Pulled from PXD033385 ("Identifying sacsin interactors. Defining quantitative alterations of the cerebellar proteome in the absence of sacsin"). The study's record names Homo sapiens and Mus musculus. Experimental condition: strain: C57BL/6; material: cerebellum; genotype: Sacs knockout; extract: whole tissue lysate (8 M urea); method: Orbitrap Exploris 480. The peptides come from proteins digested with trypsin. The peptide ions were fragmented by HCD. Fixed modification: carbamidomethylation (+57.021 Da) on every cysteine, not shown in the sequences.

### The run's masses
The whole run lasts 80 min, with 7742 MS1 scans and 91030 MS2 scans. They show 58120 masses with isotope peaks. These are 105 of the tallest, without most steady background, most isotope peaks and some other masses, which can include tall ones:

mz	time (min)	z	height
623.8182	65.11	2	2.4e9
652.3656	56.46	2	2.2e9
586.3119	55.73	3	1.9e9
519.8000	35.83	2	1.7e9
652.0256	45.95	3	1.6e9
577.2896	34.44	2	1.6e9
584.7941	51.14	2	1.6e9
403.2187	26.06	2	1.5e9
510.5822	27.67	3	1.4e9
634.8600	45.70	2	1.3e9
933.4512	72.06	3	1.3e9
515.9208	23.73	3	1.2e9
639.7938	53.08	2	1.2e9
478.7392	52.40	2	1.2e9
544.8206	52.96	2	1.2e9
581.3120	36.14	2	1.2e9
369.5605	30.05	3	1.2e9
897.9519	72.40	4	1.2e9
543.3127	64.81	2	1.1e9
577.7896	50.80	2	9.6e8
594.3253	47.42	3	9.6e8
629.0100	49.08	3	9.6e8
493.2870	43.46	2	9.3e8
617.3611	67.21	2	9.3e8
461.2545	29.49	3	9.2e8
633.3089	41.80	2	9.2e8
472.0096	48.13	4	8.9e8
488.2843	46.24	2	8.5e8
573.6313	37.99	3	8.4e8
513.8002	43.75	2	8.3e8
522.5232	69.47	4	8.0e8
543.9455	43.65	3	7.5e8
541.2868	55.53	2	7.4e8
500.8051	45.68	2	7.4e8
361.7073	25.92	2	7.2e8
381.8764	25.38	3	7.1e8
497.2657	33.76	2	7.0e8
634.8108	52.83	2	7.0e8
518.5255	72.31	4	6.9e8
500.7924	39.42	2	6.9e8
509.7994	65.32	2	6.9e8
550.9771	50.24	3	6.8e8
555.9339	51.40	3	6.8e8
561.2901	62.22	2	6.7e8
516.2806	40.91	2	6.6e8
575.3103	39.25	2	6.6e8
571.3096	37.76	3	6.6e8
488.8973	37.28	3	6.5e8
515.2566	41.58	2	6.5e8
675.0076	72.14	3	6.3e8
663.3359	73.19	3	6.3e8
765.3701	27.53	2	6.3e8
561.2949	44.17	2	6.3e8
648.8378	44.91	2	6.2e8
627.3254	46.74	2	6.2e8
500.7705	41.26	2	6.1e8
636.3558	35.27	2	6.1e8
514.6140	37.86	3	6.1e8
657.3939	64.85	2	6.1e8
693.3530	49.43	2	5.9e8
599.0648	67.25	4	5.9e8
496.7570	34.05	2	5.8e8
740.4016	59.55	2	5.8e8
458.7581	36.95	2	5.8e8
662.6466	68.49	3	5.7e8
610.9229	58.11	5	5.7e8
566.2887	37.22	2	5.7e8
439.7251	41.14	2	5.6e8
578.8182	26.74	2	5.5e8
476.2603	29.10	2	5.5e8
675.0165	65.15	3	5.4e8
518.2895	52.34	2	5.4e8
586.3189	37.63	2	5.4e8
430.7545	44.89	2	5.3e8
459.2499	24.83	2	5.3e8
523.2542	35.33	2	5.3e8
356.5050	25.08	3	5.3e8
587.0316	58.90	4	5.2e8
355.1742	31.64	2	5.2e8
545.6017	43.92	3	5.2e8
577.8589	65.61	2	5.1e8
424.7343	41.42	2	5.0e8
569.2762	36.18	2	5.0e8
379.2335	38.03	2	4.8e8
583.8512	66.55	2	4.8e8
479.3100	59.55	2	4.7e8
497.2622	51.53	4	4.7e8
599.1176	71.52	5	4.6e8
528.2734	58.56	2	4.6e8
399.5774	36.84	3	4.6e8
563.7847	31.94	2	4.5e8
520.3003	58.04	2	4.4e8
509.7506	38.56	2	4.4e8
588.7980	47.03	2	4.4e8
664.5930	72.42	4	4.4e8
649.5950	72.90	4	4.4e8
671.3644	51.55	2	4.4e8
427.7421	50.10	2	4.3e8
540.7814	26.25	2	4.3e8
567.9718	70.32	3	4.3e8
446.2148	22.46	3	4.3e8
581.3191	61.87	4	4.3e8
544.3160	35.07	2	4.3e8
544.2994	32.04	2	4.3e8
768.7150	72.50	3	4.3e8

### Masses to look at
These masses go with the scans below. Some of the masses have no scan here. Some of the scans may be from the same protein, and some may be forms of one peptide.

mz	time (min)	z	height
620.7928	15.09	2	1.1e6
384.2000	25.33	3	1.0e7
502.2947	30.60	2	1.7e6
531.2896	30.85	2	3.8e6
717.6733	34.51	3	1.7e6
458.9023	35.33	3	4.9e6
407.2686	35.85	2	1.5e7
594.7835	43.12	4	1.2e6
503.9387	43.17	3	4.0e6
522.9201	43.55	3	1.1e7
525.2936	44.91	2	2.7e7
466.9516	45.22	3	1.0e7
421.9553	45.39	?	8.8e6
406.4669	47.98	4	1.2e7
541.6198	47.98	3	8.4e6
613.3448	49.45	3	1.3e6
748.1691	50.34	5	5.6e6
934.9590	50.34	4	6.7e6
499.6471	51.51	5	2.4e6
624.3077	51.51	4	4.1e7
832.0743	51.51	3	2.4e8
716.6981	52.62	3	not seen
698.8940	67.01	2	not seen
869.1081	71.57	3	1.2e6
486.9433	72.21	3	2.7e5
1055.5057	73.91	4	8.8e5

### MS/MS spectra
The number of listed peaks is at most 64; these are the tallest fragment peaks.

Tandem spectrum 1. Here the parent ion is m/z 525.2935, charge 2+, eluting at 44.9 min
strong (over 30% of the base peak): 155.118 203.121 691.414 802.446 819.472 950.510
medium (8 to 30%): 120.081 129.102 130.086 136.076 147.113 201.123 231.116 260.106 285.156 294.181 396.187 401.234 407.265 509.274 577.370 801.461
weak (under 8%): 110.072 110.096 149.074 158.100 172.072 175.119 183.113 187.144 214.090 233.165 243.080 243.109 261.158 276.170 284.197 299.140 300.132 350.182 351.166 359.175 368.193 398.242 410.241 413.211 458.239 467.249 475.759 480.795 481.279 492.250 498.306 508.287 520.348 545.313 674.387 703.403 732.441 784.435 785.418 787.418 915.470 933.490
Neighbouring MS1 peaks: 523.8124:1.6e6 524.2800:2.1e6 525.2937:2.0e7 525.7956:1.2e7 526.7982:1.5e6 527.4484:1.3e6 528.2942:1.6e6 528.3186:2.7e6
Sequence: VMQNGLLFK (almost certain, 99%)
From: Glycerol-3-phosphate dehydrogenase 1-like protein (Gpd1l, Q3ULJ0)
Peak identities:
* 120.081 = imm(F)
* 129.102 = y1-H2O+
* 130.086 = y1-NH3+
* 147.113 = y1+
* 172.072 = int NG
* 203.121 = a2+
* 231.116 = b2+
* 233.165 = int LF-CO
* 243.109 = int QN
* 260.106 = int MQ
* 261.158 = int LF
* 276.170 = y2-H2O+
* 284.197 = int GLL
* 285.156 = int NGL
* 294.181 = y2+
* 300.132 = int QNG
* 359.175 = b3+
* 398.242 = int NGLL
* 407.265 = y3+
* 410.241 = y7++
* 413.211 = int QNGL
* 467.249 = y8-NH3++
* 475.759 = y8++
* 520.348 = y4+
* 577.370 = y5+
* 674.387 = y6-NH3+
* 691.414 = y6+
* 802.446 = y7-NH3+
* 819.472 = y7+
* 933.490 = y8-NH3+
* 950.510 = y8+

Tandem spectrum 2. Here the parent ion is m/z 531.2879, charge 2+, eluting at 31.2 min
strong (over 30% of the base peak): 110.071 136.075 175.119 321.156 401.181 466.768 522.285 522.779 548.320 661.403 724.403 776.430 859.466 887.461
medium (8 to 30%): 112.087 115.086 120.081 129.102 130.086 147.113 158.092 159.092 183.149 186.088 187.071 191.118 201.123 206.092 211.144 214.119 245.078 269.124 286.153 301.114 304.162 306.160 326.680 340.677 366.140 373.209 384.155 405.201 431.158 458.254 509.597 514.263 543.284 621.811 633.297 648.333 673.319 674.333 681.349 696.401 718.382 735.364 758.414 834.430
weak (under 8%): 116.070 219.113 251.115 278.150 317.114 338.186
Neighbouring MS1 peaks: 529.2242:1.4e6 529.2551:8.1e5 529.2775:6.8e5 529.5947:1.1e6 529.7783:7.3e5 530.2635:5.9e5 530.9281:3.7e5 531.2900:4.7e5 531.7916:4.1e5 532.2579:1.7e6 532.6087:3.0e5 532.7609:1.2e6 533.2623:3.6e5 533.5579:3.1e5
Sequence: ERDLPLYR (almost certain, 99%)
From: Gamma-enolase (Eno2, P17183)
Peak identities:
* 112.087 = imm(R-NH3)
* 136.075 = imm(Y)
* 158.092 = y1-NH3+
* 175.119 = y1+
* 183.149 = int LP-CO
* 211.144 = int LP
* 269.124 = b2-NH3+
* 286.153 = b2+
* 306.160 = b5++
* 321.156 = y2-NH3+
* 338.186 = y2+
* 384.155 = b3-NH3+
* 401.181 = b3+
* 458.254 = y7-NH3++
* 466.768 = y7++
* 514.263 = b4+
* 522.285 = precursor-H2O++
* 522.779 = precursor-NH3++
* 548.320 = y4+
* 661.403 = y5+
* 696.401 = a6+
* 724.403 = b6+
* 758.414 = y6-H2O+
* 776.430 = y6+
* 859.466 = a7+
* 887.461 = b7+

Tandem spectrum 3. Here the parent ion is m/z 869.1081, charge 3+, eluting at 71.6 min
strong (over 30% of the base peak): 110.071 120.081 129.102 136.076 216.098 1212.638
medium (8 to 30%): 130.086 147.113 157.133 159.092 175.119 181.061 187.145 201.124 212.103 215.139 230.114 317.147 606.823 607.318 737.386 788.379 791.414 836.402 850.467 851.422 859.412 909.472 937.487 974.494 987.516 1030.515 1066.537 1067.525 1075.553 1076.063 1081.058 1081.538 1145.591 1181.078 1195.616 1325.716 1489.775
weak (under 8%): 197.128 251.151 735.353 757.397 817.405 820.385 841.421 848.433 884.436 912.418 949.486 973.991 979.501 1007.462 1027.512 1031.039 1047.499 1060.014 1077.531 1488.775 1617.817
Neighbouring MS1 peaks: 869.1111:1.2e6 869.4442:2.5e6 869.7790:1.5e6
Sequence: SQTQTLESLEYIPQHIGAFSVEK (almost certain, 99%)
From: Alsin (Als2, Q920R0)
Peak identities:
* 110.071 = imm(H)
* 120.081 = imm(F)
* 129.102 = y1-H2O+
* 130.086 = y1-NH3+
* 136.076 = imm(Y)
* 147.113 = y1+
* 187.145 = int TL-CO
* 197.128 = int TL-H2O
* 201.124 = int SL
* 212.103 = int QT-H2O
* 215.139 = int TL
* 216.098 = b2+
* 230.114 = int QT
* 251.151 = int HI
* 317.147 = b3+
* 606.823 = y11++
* 737.386 = y7+
* 788.379 = b7+
* 850.467 = y8+
* 909.472 = y16++
* 973.991 = y17++
* 974.494 = y17++ isotope
* 987.516 = y9+
* 1081.058 = y19++
* 1195.616 = y21++
* 1212.638 = y11+
* 1325.716 = y12+
* 1488.775 = y13+
* 1489.775 = y13+ isotope
* 1617.817 = y14+

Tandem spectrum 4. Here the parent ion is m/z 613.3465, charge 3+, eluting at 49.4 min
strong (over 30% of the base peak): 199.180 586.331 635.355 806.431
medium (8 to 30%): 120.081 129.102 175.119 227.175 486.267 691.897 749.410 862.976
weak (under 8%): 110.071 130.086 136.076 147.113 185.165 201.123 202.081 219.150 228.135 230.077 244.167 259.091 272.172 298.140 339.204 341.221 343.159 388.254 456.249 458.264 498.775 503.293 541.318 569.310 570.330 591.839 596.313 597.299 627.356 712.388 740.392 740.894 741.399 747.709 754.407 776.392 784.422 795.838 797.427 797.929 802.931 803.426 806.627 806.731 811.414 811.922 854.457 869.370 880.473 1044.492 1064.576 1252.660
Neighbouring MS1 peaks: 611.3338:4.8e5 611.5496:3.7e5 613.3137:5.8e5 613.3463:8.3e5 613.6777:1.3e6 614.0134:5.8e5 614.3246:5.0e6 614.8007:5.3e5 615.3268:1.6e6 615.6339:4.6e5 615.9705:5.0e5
Sequence: LLNDISTALRNPNIQR (almost certain, 99%)
From: Ras/Rap GTPase-activating protein SynGAP (Syngap1, F6SEU4)
Peak identities:
* 175.119 = y1+
* 199.180 = a2+
* 201.123 = int IS
* 202.081 = int ND-CO
* 227.175 = b2+
* 228.135 = int LN
* 230.077 = int ND
* 341.221 = b3+
* 343.159 = int LND
* 456.249 = b4+
* 541.318 = y9++
* 591.839 = y10++
* 627.356 = y5+
* 635.355 = y11++
* 691.897 = y12++
* 740.894 = y13-NH3++
* 741.399 = y6+
* 749.410 = y13++
* 797.427 = y14-H2O++
* 806.431 = y14++
* 811.414 = b8-NH3+
* 854.457 = y15-NH3++
* 862.976 = y15++
* 880.473 = y7-NH3+

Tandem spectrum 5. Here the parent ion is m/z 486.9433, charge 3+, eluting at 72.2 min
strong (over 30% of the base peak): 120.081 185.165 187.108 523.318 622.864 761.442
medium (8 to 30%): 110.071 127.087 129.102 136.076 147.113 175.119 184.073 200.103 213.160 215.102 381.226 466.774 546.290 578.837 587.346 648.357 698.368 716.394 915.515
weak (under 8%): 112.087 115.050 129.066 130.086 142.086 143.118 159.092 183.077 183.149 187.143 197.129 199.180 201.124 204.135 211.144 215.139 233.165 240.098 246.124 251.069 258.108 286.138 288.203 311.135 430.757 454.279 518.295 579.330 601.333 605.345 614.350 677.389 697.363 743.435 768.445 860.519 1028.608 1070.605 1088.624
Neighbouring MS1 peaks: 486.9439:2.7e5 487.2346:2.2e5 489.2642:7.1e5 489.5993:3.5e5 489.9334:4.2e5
Sequence: DVAQIFNNILRR (highly likely, 90%)
From: Calcium-binding protein 39 (Cab39, Q06138)
Peak identities:
* 112.087 = imm(R-NH3)
* 120.081 = imm(F)
* 175.119 = y1+
* 187.108 = a2+
* 200.103 = int AQ
* 215.102 = b2+
* 286.138 = b3+
* 466.774 = y7++
* 523.318 = y8++
* 578.837 = y9-NH3++
* 587.346 = y9++
* 614.350 = y10-NH3++
* 622.864 = y10++
* 768.445 = y6-NH3+
* 915.515 = y7-NH3+
* 1028.608 = y8-NH3+

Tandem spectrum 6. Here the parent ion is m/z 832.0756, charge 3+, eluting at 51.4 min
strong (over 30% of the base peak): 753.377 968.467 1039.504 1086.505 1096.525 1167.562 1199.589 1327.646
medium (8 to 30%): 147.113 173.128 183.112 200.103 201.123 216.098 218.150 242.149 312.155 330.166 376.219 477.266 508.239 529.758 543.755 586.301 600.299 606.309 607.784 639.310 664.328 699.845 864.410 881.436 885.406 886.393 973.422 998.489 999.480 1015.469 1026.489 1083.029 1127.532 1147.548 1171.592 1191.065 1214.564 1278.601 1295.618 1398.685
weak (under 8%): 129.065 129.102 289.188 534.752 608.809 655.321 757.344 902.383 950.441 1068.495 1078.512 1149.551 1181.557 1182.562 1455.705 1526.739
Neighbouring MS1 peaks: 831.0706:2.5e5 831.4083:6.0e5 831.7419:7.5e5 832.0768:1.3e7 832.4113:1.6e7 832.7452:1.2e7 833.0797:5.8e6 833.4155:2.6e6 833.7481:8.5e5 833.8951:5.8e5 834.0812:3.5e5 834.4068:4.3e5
Sequence: LSELDDRADALQAGASQFETSAAK (almost certain, 99%)
From: Vesicle-associated membrane protein 2 (Vamp2, P63044) (or a close relative)
Peak identities:
* 129.065 = int AG
* 129.102 = y1-H2O+
* 147.113 = y1+
* 173.128 = a2+
* 183.112 = b2-H2O+
* 200.103 = int QA
* 201.123 = b2+
* 216.098 = int SQ
* 218.150 = y2+
* 242.149 = int LQ
* 289.188 = y3+
* 312.155 = b3-H2O+
* 330.166 = b3+
* 376.219 = y4+
* 477.266 = y5+
* 508.239 = b9++
* 534.752 = b10-H2O++
* 543.755 = b10++
* 600.299 = b11++
* 606.309 = y6+
* 639.310 = y13-H2O++
* 655.321 = b12-H2O++
* 664.328 = b12++
* 699.845 = b13++
* 753.377 = y7+
* 864.410 = y8-NH3+
* 881.436 = y8+
* 968.467 = y9+
* 1015.469 = b9+
* 1026.489 = y20++
* 1039.504 = y10+
* 1068.495 = b10-H2O+
* 1078.512 = y11-H2O+
* 1083.029 = y21++
* 1086.505 = b10+
* 1096.525 = y11+
* 1147.548 = y22++
* 1149.551 = y12-H2O+
* 1167.562 = y12+
* 1171.592 = a11+
* 1182.562 = b11-NH3+
* 1191.065 = y23++
* 1199.589 = b11+
* 1278.601 = y13-NH3+
* 1295.618 = y13+
* 1327.646 = b12+
* 1398.685 = b13+
* 1455.705 = b14+
* 1526.739 = b15+

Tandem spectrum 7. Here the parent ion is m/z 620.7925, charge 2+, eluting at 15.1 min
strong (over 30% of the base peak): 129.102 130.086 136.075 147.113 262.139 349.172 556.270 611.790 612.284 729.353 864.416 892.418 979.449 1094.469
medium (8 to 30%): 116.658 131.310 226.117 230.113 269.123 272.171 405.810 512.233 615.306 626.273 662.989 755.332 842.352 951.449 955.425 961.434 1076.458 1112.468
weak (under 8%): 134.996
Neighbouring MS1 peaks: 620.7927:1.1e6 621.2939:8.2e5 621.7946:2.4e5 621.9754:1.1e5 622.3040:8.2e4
Sequence: ERISENYSDK (almost certain, 99%)
From: Electrogenic sodium bicarbonate cotransporter 1 (Slc4a4, O88343)
Peak identities:
* 129.102 = y1-H2O+
* 130.086 = y1-NH3+
* 136.075 = imm(Y)
* 147.113 = y1+
* 262.139 = y2+
* 269.123 = b2-NH3+
* 349.172 = y3+
* 512.233 = y4+
* 556.270 = y9++
* 611.790 = precursor-H2O++
* 612.284 = precursor-NH3++
* 615.306 = b5+
* 626.273 = y5+
* 729.353 = b6+
* 755.332 = y6+
* 842.352 = y7+
* 864.416 = a7+
* 892.418 = b7+
* 951.449 = a8+
* 955.425 = y8+
* 961.434 = b8-H2O+
* 979.449 = b8+
* 1076.458 = b9-H2O+
* 1094.469 = b9+

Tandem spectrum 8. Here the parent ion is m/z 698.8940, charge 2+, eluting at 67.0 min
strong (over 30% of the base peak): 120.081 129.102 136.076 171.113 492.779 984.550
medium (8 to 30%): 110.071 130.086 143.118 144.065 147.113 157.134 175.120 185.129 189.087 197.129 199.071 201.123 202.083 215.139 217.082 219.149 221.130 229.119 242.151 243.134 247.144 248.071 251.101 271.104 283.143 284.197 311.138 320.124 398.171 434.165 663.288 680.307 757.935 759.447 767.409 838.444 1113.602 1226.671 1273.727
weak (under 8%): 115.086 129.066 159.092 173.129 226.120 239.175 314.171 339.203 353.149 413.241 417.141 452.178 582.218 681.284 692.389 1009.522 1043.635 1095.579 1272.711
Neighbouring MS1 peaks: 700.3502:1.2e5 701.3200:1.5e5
Sequence: VALEPQLWELAK (highly likely, 90%)
From: Lysophospholipid acyltransferase LPCAT4 (Lpcat4, Q6NVG1)
Peak identities:
* 129.102 = y1-H2O+
* 130.086 = y1-NH3+
* 143.118 = a2+
* 147.113 = y1+
* 159.092 = imm(W)
* 171.113 = b2+
* 201.123 = y2-NH3+
* 284.197 = b3+
* 314.171 = int ALE
* 339.203 = int PQL
* 413.241 = b4+
* 492.779 = y8++
* 759.447 = y6+
* 767.409 = int PQLWEL
* 984.550 = y8+
* 1095.579 = y9-H2O+
* 1113.602 = y9+
* 1226.671 = y10+

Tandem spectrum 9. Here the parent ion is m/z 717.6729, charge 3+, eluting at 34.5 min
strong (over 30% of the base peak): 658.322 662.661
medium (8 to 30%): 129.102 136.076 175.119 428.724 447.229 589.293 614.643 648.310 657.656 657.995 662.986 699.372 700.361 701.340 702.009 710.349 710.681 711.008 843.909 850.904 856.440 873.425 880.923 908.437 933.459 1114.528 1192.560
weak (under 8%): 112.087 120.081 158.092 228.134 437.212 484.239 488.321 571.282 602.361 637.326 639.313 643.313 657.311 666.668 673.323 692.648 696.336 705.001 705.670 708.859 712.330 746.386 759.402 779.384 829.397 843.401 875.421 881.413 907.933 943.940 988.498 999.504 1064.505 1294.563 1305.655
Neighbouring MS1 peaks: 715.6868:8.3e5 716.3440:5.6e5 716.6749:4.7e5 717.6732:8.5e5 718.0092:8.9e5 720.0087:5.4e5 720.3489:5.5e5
Sequence: SQREPQFYEEPGHLNYR as its M+1 isotope (highly likely, 85%)
From: Regulating synaptic membrane exocytosis protein 2 (Rims2, Q9EQZ7)
Peak identities:
* 112.087 = imm(R-NH3)
* 120.081 = imm(F)
* 136.076 = imm(Y)
* 158.092 = y1-NH3+
* 175.119 = y1+
* 428.724 = y7++
* 437.212 = b7++
* 484.239 = y8-H2O++
* 856.440 = y7+
* 873.425 = b7+
* 1114.528 = y9+
* 1294.563 = b10+

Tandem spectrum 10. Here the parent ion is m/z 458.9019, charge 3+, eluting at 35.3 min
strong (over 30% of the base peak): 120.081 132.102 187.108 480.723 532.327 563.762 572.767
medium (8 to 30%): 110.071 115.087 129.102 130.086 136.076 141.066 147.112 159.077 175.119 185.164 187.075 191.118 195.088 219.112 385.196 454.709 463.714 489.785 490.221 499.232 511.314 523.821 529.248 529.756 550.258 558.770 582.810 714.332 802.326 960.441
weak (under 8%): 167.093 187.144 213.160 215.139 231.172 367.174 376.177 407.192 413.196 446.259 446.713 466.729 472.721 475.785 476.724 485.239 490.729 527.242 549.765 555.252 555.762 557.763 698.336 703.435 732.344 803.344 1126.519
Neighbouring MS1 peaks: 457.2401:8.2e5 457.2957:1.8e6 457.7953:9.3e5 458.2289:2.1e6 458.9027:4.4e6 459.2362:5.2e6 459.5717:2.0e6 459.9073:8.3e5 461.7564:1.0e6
Sequence: unknown

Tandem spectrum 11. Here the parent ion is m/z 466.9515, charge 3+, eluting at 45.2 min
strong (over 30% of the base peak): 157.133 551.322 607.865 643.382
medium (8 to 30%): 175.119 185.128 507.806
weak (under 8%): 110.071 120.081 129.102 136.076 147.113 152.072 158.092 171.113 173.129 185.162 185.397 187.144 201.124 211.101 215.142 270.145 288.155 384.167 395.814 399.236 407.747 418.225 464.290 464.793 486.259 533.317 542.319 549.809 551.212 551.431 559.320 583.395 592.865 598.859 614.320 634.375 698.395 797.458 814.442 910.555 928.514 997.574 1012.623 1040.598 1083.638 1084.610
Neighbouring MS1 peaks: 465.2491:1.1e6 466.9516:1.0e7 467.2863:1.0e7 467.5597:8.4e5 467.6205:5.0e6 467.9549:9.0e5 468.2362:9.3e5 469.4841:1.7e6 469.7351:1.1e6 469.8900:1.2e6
Sequence: LAISSIVRPSSIR (almost certain, 99%)
From: Phosphatidate cytidylyltransferase, mitochondrial (Tamm41, Q3TUH1)
Peak identities:
* 157.133 = a2+
* 158.092 = y1-NH3+
* 173.129 = int IS-CO
* 175.119 = y1+
* 185.128 = b2+
* 201.124 = int IS
* 270.145 = int ISS-H2O
* 288.155 = int ISS
* 399.236 = y7-NH3++
* 407.747 = y7++
* 464.290 = y8++
* 464.793 = y8++ isotope
* 507.806 = y9++
* 542.319 = y10-H2O++
* 551.322 = y10++
* 559.320 = y5+
* 598.859 = y11-H2O++
* 607.865 = y11++
* 634.375 = y12-H2O++
* 643.382 = y12++
* 698.395 = y6-NH3+
* 797.458 = y7-NH3+
* 997.574 = y9-NH3+
* 1084.610 = y10-NH3+

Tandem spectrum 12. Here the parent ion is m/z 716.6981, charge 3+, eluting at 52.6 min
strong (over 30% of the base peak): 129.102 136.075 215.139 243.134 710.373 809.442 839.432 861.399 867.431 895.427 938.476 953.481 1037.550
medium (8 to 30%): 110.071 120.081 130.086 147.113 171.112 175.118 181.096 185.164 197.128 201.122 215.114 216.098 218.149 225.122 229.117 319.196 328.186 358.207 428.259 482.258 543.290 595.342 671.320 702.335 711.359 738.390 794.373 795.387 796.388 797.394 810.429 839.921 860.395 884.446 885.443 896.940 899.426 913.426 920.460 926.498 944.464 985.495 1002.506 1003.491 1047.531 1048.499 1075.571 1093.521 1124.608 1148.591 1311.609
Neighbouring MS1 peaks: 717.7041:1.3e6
Sequence: EILDSRGNPT[+27.9949]VEVDLYTAK (about even, 60%); else EILDS[+27.9949]RGNPTVEVDLYTAK (less likely, 25%)
Too few site-determining ions to place the modification firmly.
From: Gamma-enolase (Eno2, P17183)
Peak identities, taking the likeliest candidate:
* 129.102 = y1-H2O+
* 130.086 = y1-NH3+
* 136.075 = imm(Y)
* 147.113 = y1+
* 201.122 = y2-NH3+
* 215.139 = a2+
* 218.149 = y2+
* 225.122 = b2-H2O+
* 229.117 = int LD
* 243.134 = b2+
* 319.196 = y3+
* 328.186 = int VEV
* 482.258 = y4+
* 595.342 = y5+
* 710.373 = y6+
* 711.359 = b13-NH3++
* 809.442 = y7+
* 839.432 = y15++
* 867.431 = b8-H2O+
* 885.443 = b8+
* 896.940 = y16++
* 920.460 = y8-H2O+
* 938.476 = y8+
* 944.464 = y17-H2O++
* 953.481 = y17++
* 1037.550 = y9+
* 1093.521 = b10-H2O+
* 1148.591 = y10-H2O+

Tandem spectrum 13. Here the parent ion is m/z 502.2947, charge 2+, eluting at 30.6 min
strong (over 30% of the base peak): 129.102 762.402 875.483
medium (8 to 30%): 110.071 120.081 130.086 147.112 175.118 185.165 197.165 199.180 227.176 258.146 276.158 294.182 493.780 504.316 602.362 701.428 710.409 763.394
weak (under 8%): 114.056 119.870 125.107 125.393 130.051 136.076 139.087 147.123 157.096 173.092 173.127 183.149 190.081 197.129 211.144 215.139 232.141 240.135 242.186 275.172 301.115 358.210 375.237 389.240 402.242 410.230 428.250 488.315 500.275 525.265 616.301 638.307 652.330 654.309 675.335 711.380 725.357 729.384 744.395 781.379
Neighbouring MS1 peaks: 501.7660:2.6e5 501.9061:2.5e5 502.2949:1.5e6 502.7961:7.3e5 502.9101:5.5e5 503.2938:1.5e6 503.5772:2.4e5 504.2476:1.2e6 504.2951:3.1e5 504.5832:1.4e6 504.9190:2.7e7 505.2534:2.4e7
Sequence: KIEEPLFK (almost certain, 98%)
From: Serine/threonine-protein phosphatase 2A 56 kDa regulatory subunit alpha isoform (Ppp2r5a, Q6PD03)
Peak identities:
* 120.081 = imm(F)
* 129.102 = y1-H2O+
* 130.086 = y1-NH3+
* 147.112 = y1+
* 242.186 = b2+
* 294.182 = y2+
* 358.210 = int PLF
* 493.780 = precursor-NH3++
* 500.275 = b4+
* 504.316 = y4+
* 710.409 = b6+
* 744.395 = y6-H2O+
* 762.402 = y6+
* 875.483 = y7+

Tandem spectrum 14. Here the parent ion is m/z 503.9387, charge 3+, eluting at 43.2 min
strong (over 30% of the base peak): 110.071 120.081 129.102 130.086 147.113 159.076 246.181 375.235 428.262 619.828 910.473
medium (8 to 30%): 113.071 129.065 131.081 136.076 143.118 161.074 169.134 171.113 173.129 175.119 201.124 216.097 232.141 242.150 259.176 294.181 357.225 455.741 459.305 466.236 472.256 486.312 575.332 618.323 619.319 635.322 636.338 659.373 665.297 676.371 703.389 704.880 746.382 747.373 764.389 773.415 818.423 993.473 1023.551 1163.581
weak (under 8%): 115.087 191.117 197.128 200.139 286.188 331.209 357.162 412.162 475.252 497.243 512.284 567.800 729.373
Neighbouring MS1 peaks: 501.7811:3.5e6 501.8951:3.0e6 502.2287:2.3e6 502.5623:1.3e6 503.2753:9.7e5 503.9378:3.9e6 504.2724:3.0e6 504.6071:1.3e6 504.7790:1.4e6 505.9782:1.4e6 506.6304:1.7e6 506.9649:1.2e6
Sequence: TGLSQLHNALNDVK (almost certain, 99%)
From: Exocyst complex component 3 (Exoc3, Q6KAR6)
Peak identities:
* 110.071 = imm(H)
* 129.102 = y1-H2O+
* 130.086 = y1-NH3+
* 131.081 = a2+
* 147.113 = y1+
* 159.076 = b2+
* 246.181 = y2+
* 455.741 = y8++
* 475.252 = y4+
* 512.284 = y9++
* 567.800 = y10-NH3++
* 619.828 = y11++
* 659.373 = y6+
* 676.371 = y12++
* 704.880 = y13++
* 773.415 = y7+
* 910.473 = y8+
* 1023.551 = y9+

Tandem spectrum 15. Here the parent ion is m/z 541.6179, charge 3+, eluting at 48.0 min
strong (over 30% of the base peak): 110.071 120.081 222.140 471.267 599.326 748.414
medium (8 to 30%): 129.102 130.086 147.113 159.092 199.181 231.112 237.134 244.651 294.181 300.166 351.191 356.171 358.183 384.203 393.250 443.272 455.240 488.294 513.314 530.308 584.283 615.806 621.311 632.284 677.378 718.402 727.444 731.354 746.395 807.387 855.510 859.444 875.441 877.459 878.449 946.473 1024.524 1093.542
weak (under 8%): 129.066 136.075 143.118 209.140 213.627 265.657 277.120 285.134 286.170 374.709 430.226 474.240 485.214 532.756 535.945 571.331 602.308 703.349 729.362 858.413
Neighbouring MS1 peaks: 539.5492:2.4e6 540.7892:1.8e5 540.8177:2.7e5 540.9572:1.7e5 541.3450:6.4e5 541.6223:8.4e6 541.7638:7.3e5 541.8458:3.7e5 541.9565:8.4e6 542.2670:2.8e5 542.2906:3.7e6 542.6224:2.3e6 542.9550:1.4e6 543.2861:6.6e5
Sequence: SRNIQFEAFHVFK (almost certain, 99%)
From: Calcium-binding protein 39 (Cab39, Q06138)
Peak identities:
* 110.071 = imm(H)
* 120.081 = imm(F)
* 129.102 = y1-H2O+
* 130.086 = y1-NH3+
* 147.113 = y1+
* 209.140 = int HV-CO
* 237.134 = int HV
* 265.657 = y4++
* 277.120 = int FE
* 285.134 = int FH
* 294.181 = y2+
* 300.166 = b5++
* 356.171 = int AFH
* 358.183 = b3+
* 374.709 = y6++
* 384.203 = int FHV
* 393.250 = y3+
* 430.226 = y7-H2O++
* 443.272 = a4+
* 455.240 = int AFHV
* 471.267 = b4+
* 485.214 = int EAFH
* 530.308 = y4+
* 535.945 = precursor-NH3+++
* 571.331 = a5+
* 599.326 = b5+
* 615.806 = b10++
* 677.378 = y5+
* 718.402 = a6+
* 729.362 = b6-NH3+
* 746.395 = b6+
* 748.414 = y6+
* 858.413 = b7-NH3+
* 859.444 = y7-H2O+
* 875.441 = b7+
* 877.459 = y7+
* 946.473 = b8+
* 1024.524 = y8+
* 1093.542 = b9+

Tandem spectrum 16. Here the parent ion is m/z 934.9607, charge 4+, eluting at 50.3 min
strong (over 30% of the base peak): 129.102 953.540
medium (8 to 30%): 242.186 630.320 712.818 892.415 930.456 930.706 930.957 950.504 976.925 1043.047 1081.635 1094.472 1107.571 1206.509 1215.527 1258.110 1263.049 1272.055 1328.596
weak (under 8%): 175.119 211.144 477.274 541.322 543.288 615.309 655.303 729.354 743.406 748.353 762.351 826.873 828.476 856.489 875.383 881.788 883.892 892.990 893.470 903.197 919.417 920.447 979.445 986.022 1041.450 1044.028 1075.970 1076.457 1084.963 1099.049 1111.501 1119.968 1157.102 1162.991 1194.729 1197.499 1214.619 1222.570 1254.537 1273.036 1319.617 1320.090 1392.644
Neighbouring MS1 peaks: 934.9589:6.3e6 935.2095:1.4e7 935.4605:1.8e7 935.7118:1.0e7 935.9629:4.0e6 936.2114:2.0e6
Against scan 7, the neutral mass is about 2496.24 Da heavier. Recurring here: that scan's b5+, b6+, b7+, b8+ and b9+.
Sequence: ERISENYSDKSDVENADESSSSILKPLISPAAER (almost certain, 99%)
From: Electrogenic sodium bicarbonate cotransporter 1 (Slc4a4, O88343)
Peak identities:
* 175.119 = y1+
* 211.144 = int PL
* 242.186 = int LK
* 477.274 = y9++
* 541.322 = y10++
* 543.288 = y5+
* 615.309 = b5+
* 630.320 = y6+
* 655.303 = b11++
* 712.818 = b12++
* 729.354 = b6+
* 743.406 = y7+
* 762.351 = b13++
* 826.873 = b14++
* 828.476 = y16++
* 856.489 = y8+
* 875.383 = b7-NH3+
* 881.788 = y25+++
* 883.892 = b15++
* 892.415 = b7+
* 892.990 = y17++
* 919.417 = b16++
* 930.456 = precursor-H2O++++
* 930.706 = precursor-NH3++++
* 930.957 = precursor-NH3++++ isotope
* 950.504 = y18++
* 953.540 = y9+
* 976.925 = b17++
* 979.445 = b8+
* 986.022 = y19++
* 1041.450 = b18++
* 1043.047 = y20++
* 1076.457 = b9-H2O+
* 1081.635 = y10+
* 1084.963 = b19++
* 1094.472 = b9+
* 1099.049 = y21-NH3++
* 1107.571 = y21++
* 1119.968 = b20-NH3++
* 1157.102 = y22++
* 1162.991 = b21-H2O++
* 1194.729 = y11+
* 1206.509 = b22-H2O++
* 1214.619 = y23++
* 1222.570 = b10+
* 1263.049 = b23-H2O++
* 1272.055 = b23++
* 1320.090 = b24-NH3++
* 1328.596 = b24++
* 1392.644 = b25++

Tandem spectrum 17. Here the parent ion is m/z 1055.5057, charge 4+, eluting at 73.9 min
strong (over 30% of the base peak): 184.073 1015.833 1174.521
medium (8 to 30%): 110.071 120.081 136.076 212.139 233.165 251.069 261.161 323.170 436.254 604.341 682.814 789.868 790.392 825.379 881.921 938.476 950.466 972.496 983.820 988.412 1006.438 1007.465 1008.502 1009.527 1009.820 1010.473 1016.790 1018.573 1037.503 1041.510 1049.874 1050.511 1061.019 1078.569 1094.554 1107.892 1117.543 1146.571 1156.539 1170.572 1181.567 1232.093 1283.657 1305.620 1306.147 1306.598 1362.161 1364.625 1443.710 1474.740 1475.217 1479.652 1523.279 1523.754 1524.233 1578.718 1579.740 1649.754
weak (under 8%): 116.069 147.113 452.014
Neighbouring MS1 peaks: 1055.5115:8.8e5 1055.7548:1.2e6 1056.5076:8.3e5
Sequence: FILGEEDDSPAPPQLFTELDELLAVDGQEMEWKETAR (highly likely, 90%)
From: Electrogenic sodium bicarbonate cotransporter 1 (Slc4a4, O88343)
Peak identities:
* 120.081 = imm(F)
* 233.165 = a2+
* 261.161 = b2+
* 323.170 = int PPQ
* 436.254 = int PPQL
* 604.341 = y5+
* 682.814 = y11++
* 789.868 = y13++
* 825.379 = y14++
* 881.921 = y15++
* 938.476 = y16++
* 988.412 = b9-H2O+
* 1006.438 = b9+
* 1015.833 = y26+++
* 1050.511 = y8+
* 1174.521 = b11+
* 1181.567 = y20++
* 1232.093 = y21++
* 1305.620 = y22++
* 1362.161 = y23++
* 1364.625 = y11+
* 1474.740 = y25++
* 1479.652 = y12+
* 1578.718 = y13+
* 1649.754 = y14+

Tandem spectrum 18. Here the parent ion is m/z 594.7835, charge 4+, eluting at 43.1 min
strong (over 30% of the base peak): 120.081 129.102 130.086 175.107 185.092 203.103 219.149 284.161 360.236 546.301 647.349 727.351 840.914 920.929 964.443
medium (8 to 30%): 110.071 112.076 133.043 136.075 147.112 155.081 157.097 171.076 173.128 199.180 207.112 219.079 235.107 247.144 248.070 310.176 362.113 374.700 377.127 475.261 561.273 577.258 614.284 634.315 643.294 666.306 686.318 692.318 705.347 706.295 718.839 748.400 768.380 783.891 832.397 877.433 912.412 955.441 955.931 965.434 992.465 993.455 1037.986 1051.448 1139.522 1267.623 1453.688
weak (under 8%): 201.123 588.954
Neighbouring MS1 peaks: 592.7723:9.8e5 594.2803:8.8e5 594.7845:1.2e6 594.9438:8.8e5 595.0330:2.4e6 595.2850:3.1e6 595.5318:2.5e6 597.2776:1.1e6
Sequence: TTVFSCNLGEKFDETTADGRK (almost certain, 99%)
From: Fatty acid-binding protein 5 (Fabp5, Q05816)
Peak identities:
* 120.081 = imm(F)
* 129.102 = y1-H2O+
* 130.086 = y1-NH3+
* 133.043 = imm(C(cam))
* 147.112 = y1+
* 173.128 = int TV-CO
* 175.107 = a2+
* 185.092 = b2-H2O+
* 201.123 = int TV
* 203.103 = b2+
* 207.112 = int FS-CO
* 219.149 = int VF-CO
* 235.107 = int FS
* 247.144 = int VF
* 248.070 = int SC
* 284.161 = b3-H2O+
* 360.236 = y3+
* 362.113 = int SCN
* 374.700 = y7++
* 475.261 = y4+
* 546.301 = y5+
* 561.273 = y10-H2O++
* 614.284 = y16+++
* 634.315 = y11++
* 643.294 = y17+++
* 647.349 = y6+
* 692.318 = y18+++
* 718.839 = y13-NH3++
* 727.351 = y13++
* 748.400 = y7+
* 783.891 = y14++
* 832.397 = y15-NH3++
* 840.914 = y15++
* 877.433 = y8+
* 912.412 = y16-NH3++
* 920.929 = y16++
* 955.441 = y17-H2O++
* 955.931 = y17-NH3++
* 964.443 = y17++
* 992.465 = y9+
* 1037.986 = y18++
* 1139.522 = y10+
* 1267.623 = y11+
* 1453.688 = y13+

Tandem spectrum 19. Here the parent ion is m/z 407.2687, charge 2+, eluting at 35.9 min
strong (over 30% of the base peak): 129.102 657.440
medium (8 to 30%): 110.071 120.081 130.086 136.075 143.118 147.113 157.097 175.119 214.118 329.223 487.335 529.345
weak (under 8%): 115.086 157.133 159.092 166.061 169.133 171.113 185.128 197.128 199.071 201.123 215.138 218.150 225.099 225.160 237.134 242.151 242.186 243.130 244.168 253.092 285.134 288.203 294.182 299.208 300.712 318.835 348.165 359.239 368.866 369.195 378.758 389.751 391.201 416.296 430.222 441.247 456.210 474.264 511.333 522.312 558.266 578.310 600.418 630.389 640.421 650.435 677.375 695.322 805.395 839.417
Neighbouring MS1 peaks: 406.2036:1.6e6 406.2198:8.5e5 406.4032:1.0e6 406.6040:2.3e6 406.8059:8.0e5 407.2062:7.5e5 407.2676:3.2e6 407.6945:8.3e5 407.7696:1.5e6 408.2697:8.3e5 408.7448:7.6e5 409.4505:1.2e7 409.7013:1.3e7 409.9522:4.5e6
Sequence: GVGLALRK (highly likely, 90%); else GVGIALRK (less likely, 10%)
These differ only by I and L, which have the same mass.
From: Fatty acid-binding protein 5 (Fabp5, Q05816)
Peak identities, taking the likeliest candidate:
* 129.102 = a2+
* 130.086 = y1-NH3+
* 143.118 = int GL-CO
* 147.113 = y1+
* 157.097 = b2+
* 157.133 = int LA-CO
* 171.113 = int GL
* 185.128 = int LA
* 214.118 = b3+
* 242.151 = int GLA
* 244.168 = y4++
* 300.712 = y5++
* 329.223 = y6++
* 378.758 = y7++
* 416.296 = y3+
* 487.335 = y4+
* 600.418 = y5+
* 657.440 = y6+

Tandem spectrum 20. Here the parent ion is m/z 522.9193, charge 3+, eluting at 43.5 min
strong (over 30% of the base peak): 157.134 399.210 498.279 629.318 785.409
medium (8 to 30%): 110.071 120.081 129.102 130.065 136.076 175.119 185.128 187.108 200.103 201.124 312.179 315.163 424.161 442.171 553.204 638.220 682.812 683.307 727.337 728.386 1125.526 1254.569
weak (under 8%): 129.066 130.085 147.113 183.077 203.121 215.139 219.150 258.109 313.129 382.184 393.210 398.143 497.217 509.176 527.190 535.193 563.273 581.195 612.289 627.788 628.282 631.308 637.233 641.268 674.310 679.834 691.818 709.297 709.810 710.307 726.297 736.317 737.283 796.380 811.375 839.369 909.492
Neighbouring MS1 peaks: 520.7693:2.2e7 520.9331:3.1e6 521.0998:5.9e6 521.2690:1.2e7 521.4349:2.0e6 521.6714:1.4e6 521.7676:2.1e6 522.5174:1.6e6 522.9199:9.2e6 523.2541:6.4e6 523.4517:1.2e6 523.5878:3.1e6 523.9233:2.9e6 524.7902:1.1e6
Sequence: LAQEN[-17.0265]GWGVMVSHR (more likely than not, 70%)
From: Gamma-enolase (Eno2, P17183), if the peptide is right
Peak identities:
* 110.071 = imm(H)
* 157.134 = a2+
* 175.119 = y1+
* 185.128 = b2+
* 187.108 = int VS
* 200.103 = int AQ
* 258.109 = int QE
* 312.179 = y2+
* 315.163 = y5++
* 382.184 = y3-NH3+
* 393.210 = y7++
* 398.143 = int N[-17.0265]GWG
* 399.210 = y3+
* 498.279 = y4+
* 612.289 = y5-NH3+
* 627.788 = y11++
* 629.318 = y5+
* 682.812 = y12-H2O++
* 683.307 = y12-NH3++
* 691.818 = y12++
* 727.337 = y13++
* 728.386 = y6+
* 785.409 = y7+
* 811.375 = a8+
* 839.369 = b8+
* 1125.526 = y10+
* 1254.569 = y11+

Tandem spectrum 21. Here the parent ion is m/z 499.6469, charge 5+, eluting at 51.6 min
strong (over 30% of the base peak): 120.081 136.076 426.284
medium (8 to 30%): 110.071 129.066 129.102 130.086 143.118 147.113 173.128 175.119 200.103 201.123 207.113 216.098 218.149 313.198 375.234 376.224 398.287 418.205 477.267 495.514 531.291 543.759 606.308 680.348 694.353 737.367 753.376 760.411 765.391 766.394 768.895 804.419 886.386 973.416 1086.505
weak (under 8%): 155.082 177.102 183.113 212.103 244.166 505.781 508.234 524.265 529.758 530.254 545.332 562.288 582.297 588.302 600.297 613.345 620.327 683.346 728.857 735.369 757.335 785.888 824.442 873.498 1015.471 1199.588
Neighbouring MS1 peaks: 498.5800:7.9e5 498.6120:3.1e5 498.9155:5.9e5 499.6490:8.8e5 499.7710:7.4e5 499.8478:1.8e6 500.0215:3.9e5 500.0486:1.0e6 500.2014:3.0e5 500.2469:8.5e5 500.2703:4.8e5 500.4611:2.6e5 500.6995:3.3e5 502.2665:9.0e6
The same neutral mass as scan 6, in a different charge state and at about the same time. The peaks in common include that scan's b10++, b11+, b11++, y1+, y2+, y5+, y6+ and y7+.
Sequence: LSELDDRADALQAGASQFETSAAK (highly likely, 90%)
From: Vesicle-associated membrane protein 2 (Vamp2, P63044) (or a close relative)
Peak identities:
* 120.081 = imm(F)
* 129.066 = int AG
* 129.102 = y1-H2O+
* 130.086 = y1-NH3+
* 147.113 = y1+
* 173.128 = a2+
* 183.113 = b2-H2O+
* 200.103 = int QA
* 201.123 = b2+
* 216.098 = int SQ
* 218.149 = y2+
* 477.267 = y5+
* 508.234 = b9++
* 543.759 = b10++
* 588.302 = y6-H2O+
* 600.297 = b11++
* 606.308 = y6+
* 735.369 = y7-H2O+
* 753.376 = y7+
* 1015.471 = b9+
* 1086.505 = b10+
* 1199.588 = b11+

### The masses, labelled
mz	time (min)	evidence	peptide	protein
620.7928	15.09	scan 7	ERISENYSDK	Slc4a4
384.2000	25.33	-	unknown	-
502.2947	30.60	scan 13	KIEEPLFK	Ppp2r5a
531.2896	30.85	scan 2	ERDLPLYR	Eno2
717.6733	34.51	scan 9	SQREPQFYEEPGHLNYR as its M+1 isotope	Rims2
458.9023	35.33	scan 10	unknown	-
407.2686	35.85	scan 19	GVGLALRK	Fabp5
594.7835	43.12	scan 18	TTVFSCNLGEKFDETTADGRK	Fabp5
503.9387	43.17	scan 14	TGLSQLHNALNDVK	Exoc3
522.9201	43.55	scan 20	LAQEN[-17.0265]GWGVMVSHR (uncertain)	Eno2, if the peptide is right
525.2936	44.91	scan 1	VMQNGLLFK	Gpd1l
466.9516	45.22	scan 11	LAISSIVRPSSIR	Tamm41
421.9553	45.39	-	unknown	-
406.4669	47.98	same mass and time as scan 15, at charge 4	SRNIQFEAFHVFK	Cab39
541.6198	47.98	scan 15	SRNIQFEAFHVFK	Cab39
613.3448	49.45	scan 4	LLNDISTALRNPNIQR	Syngap1
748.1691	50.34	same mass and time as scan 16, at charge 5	ERISENYSDKSDVENADESSSSILKPLISPAAER	Slc4a4
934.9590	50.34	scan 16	ERISENYSDKSDVENADESSSSILKPLISPAAER	Slc4a4
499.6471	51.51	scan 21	LSELDDRADALQAGASQFETSAAK	Vamp2 (or a close relative)
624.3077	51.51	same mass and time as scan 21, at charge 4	LSELDDRADALQAGASQFETSAAK	Vamp2 (or a close relative)
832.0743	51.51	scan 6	LSELDDRADALQAGASQFETSAAK	Vamp2 (or a close relative)
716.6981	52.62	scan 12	EILDSRGNPT[+27.9949]VEVDLYTAK (site uncertain)	Eno2
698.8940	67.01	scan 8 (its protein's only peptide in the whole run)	VALEPQLWELAK	Lpcat4 (rests on one peptide)
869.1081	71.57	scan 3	SQTQTLESLEYIPQHIGAFSVEK	Als2
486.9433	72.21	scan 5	DVAQIFNNILRR	Cab39
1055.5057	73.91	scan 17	FILGEEDDSPAPPQLFTELDELLAVDGQEMEWKETAR	Slc4a4

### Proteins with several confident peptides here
- Scans 2 and 12: 2 peptides of Gamma-enolase (Eno2, P17183). These scans cover residues 10-28 and 125-132 of its 434 residues. Scan 20 may belong here too.
- Scans 5 and 15: 2 peptides of Calcium-binding protein 39 (Cab39, Q06138). These scans cover residues 97-108 and 267-279 of its 341 residues.
- Scans 7, 16 and 17: 3 peptides of Electrogenic sodium bicarbonate cotransporter 1 (Slc4a4, O88343). These scans cover residues 58-91 and 94-130 of its 1079 residues.
- Scans 18 and 19: 2 peptides of Fatty acid-binding protein 5 (Fabp5, Q05816). These scans cover residues 27-34 and 62-82 of its 135 residues.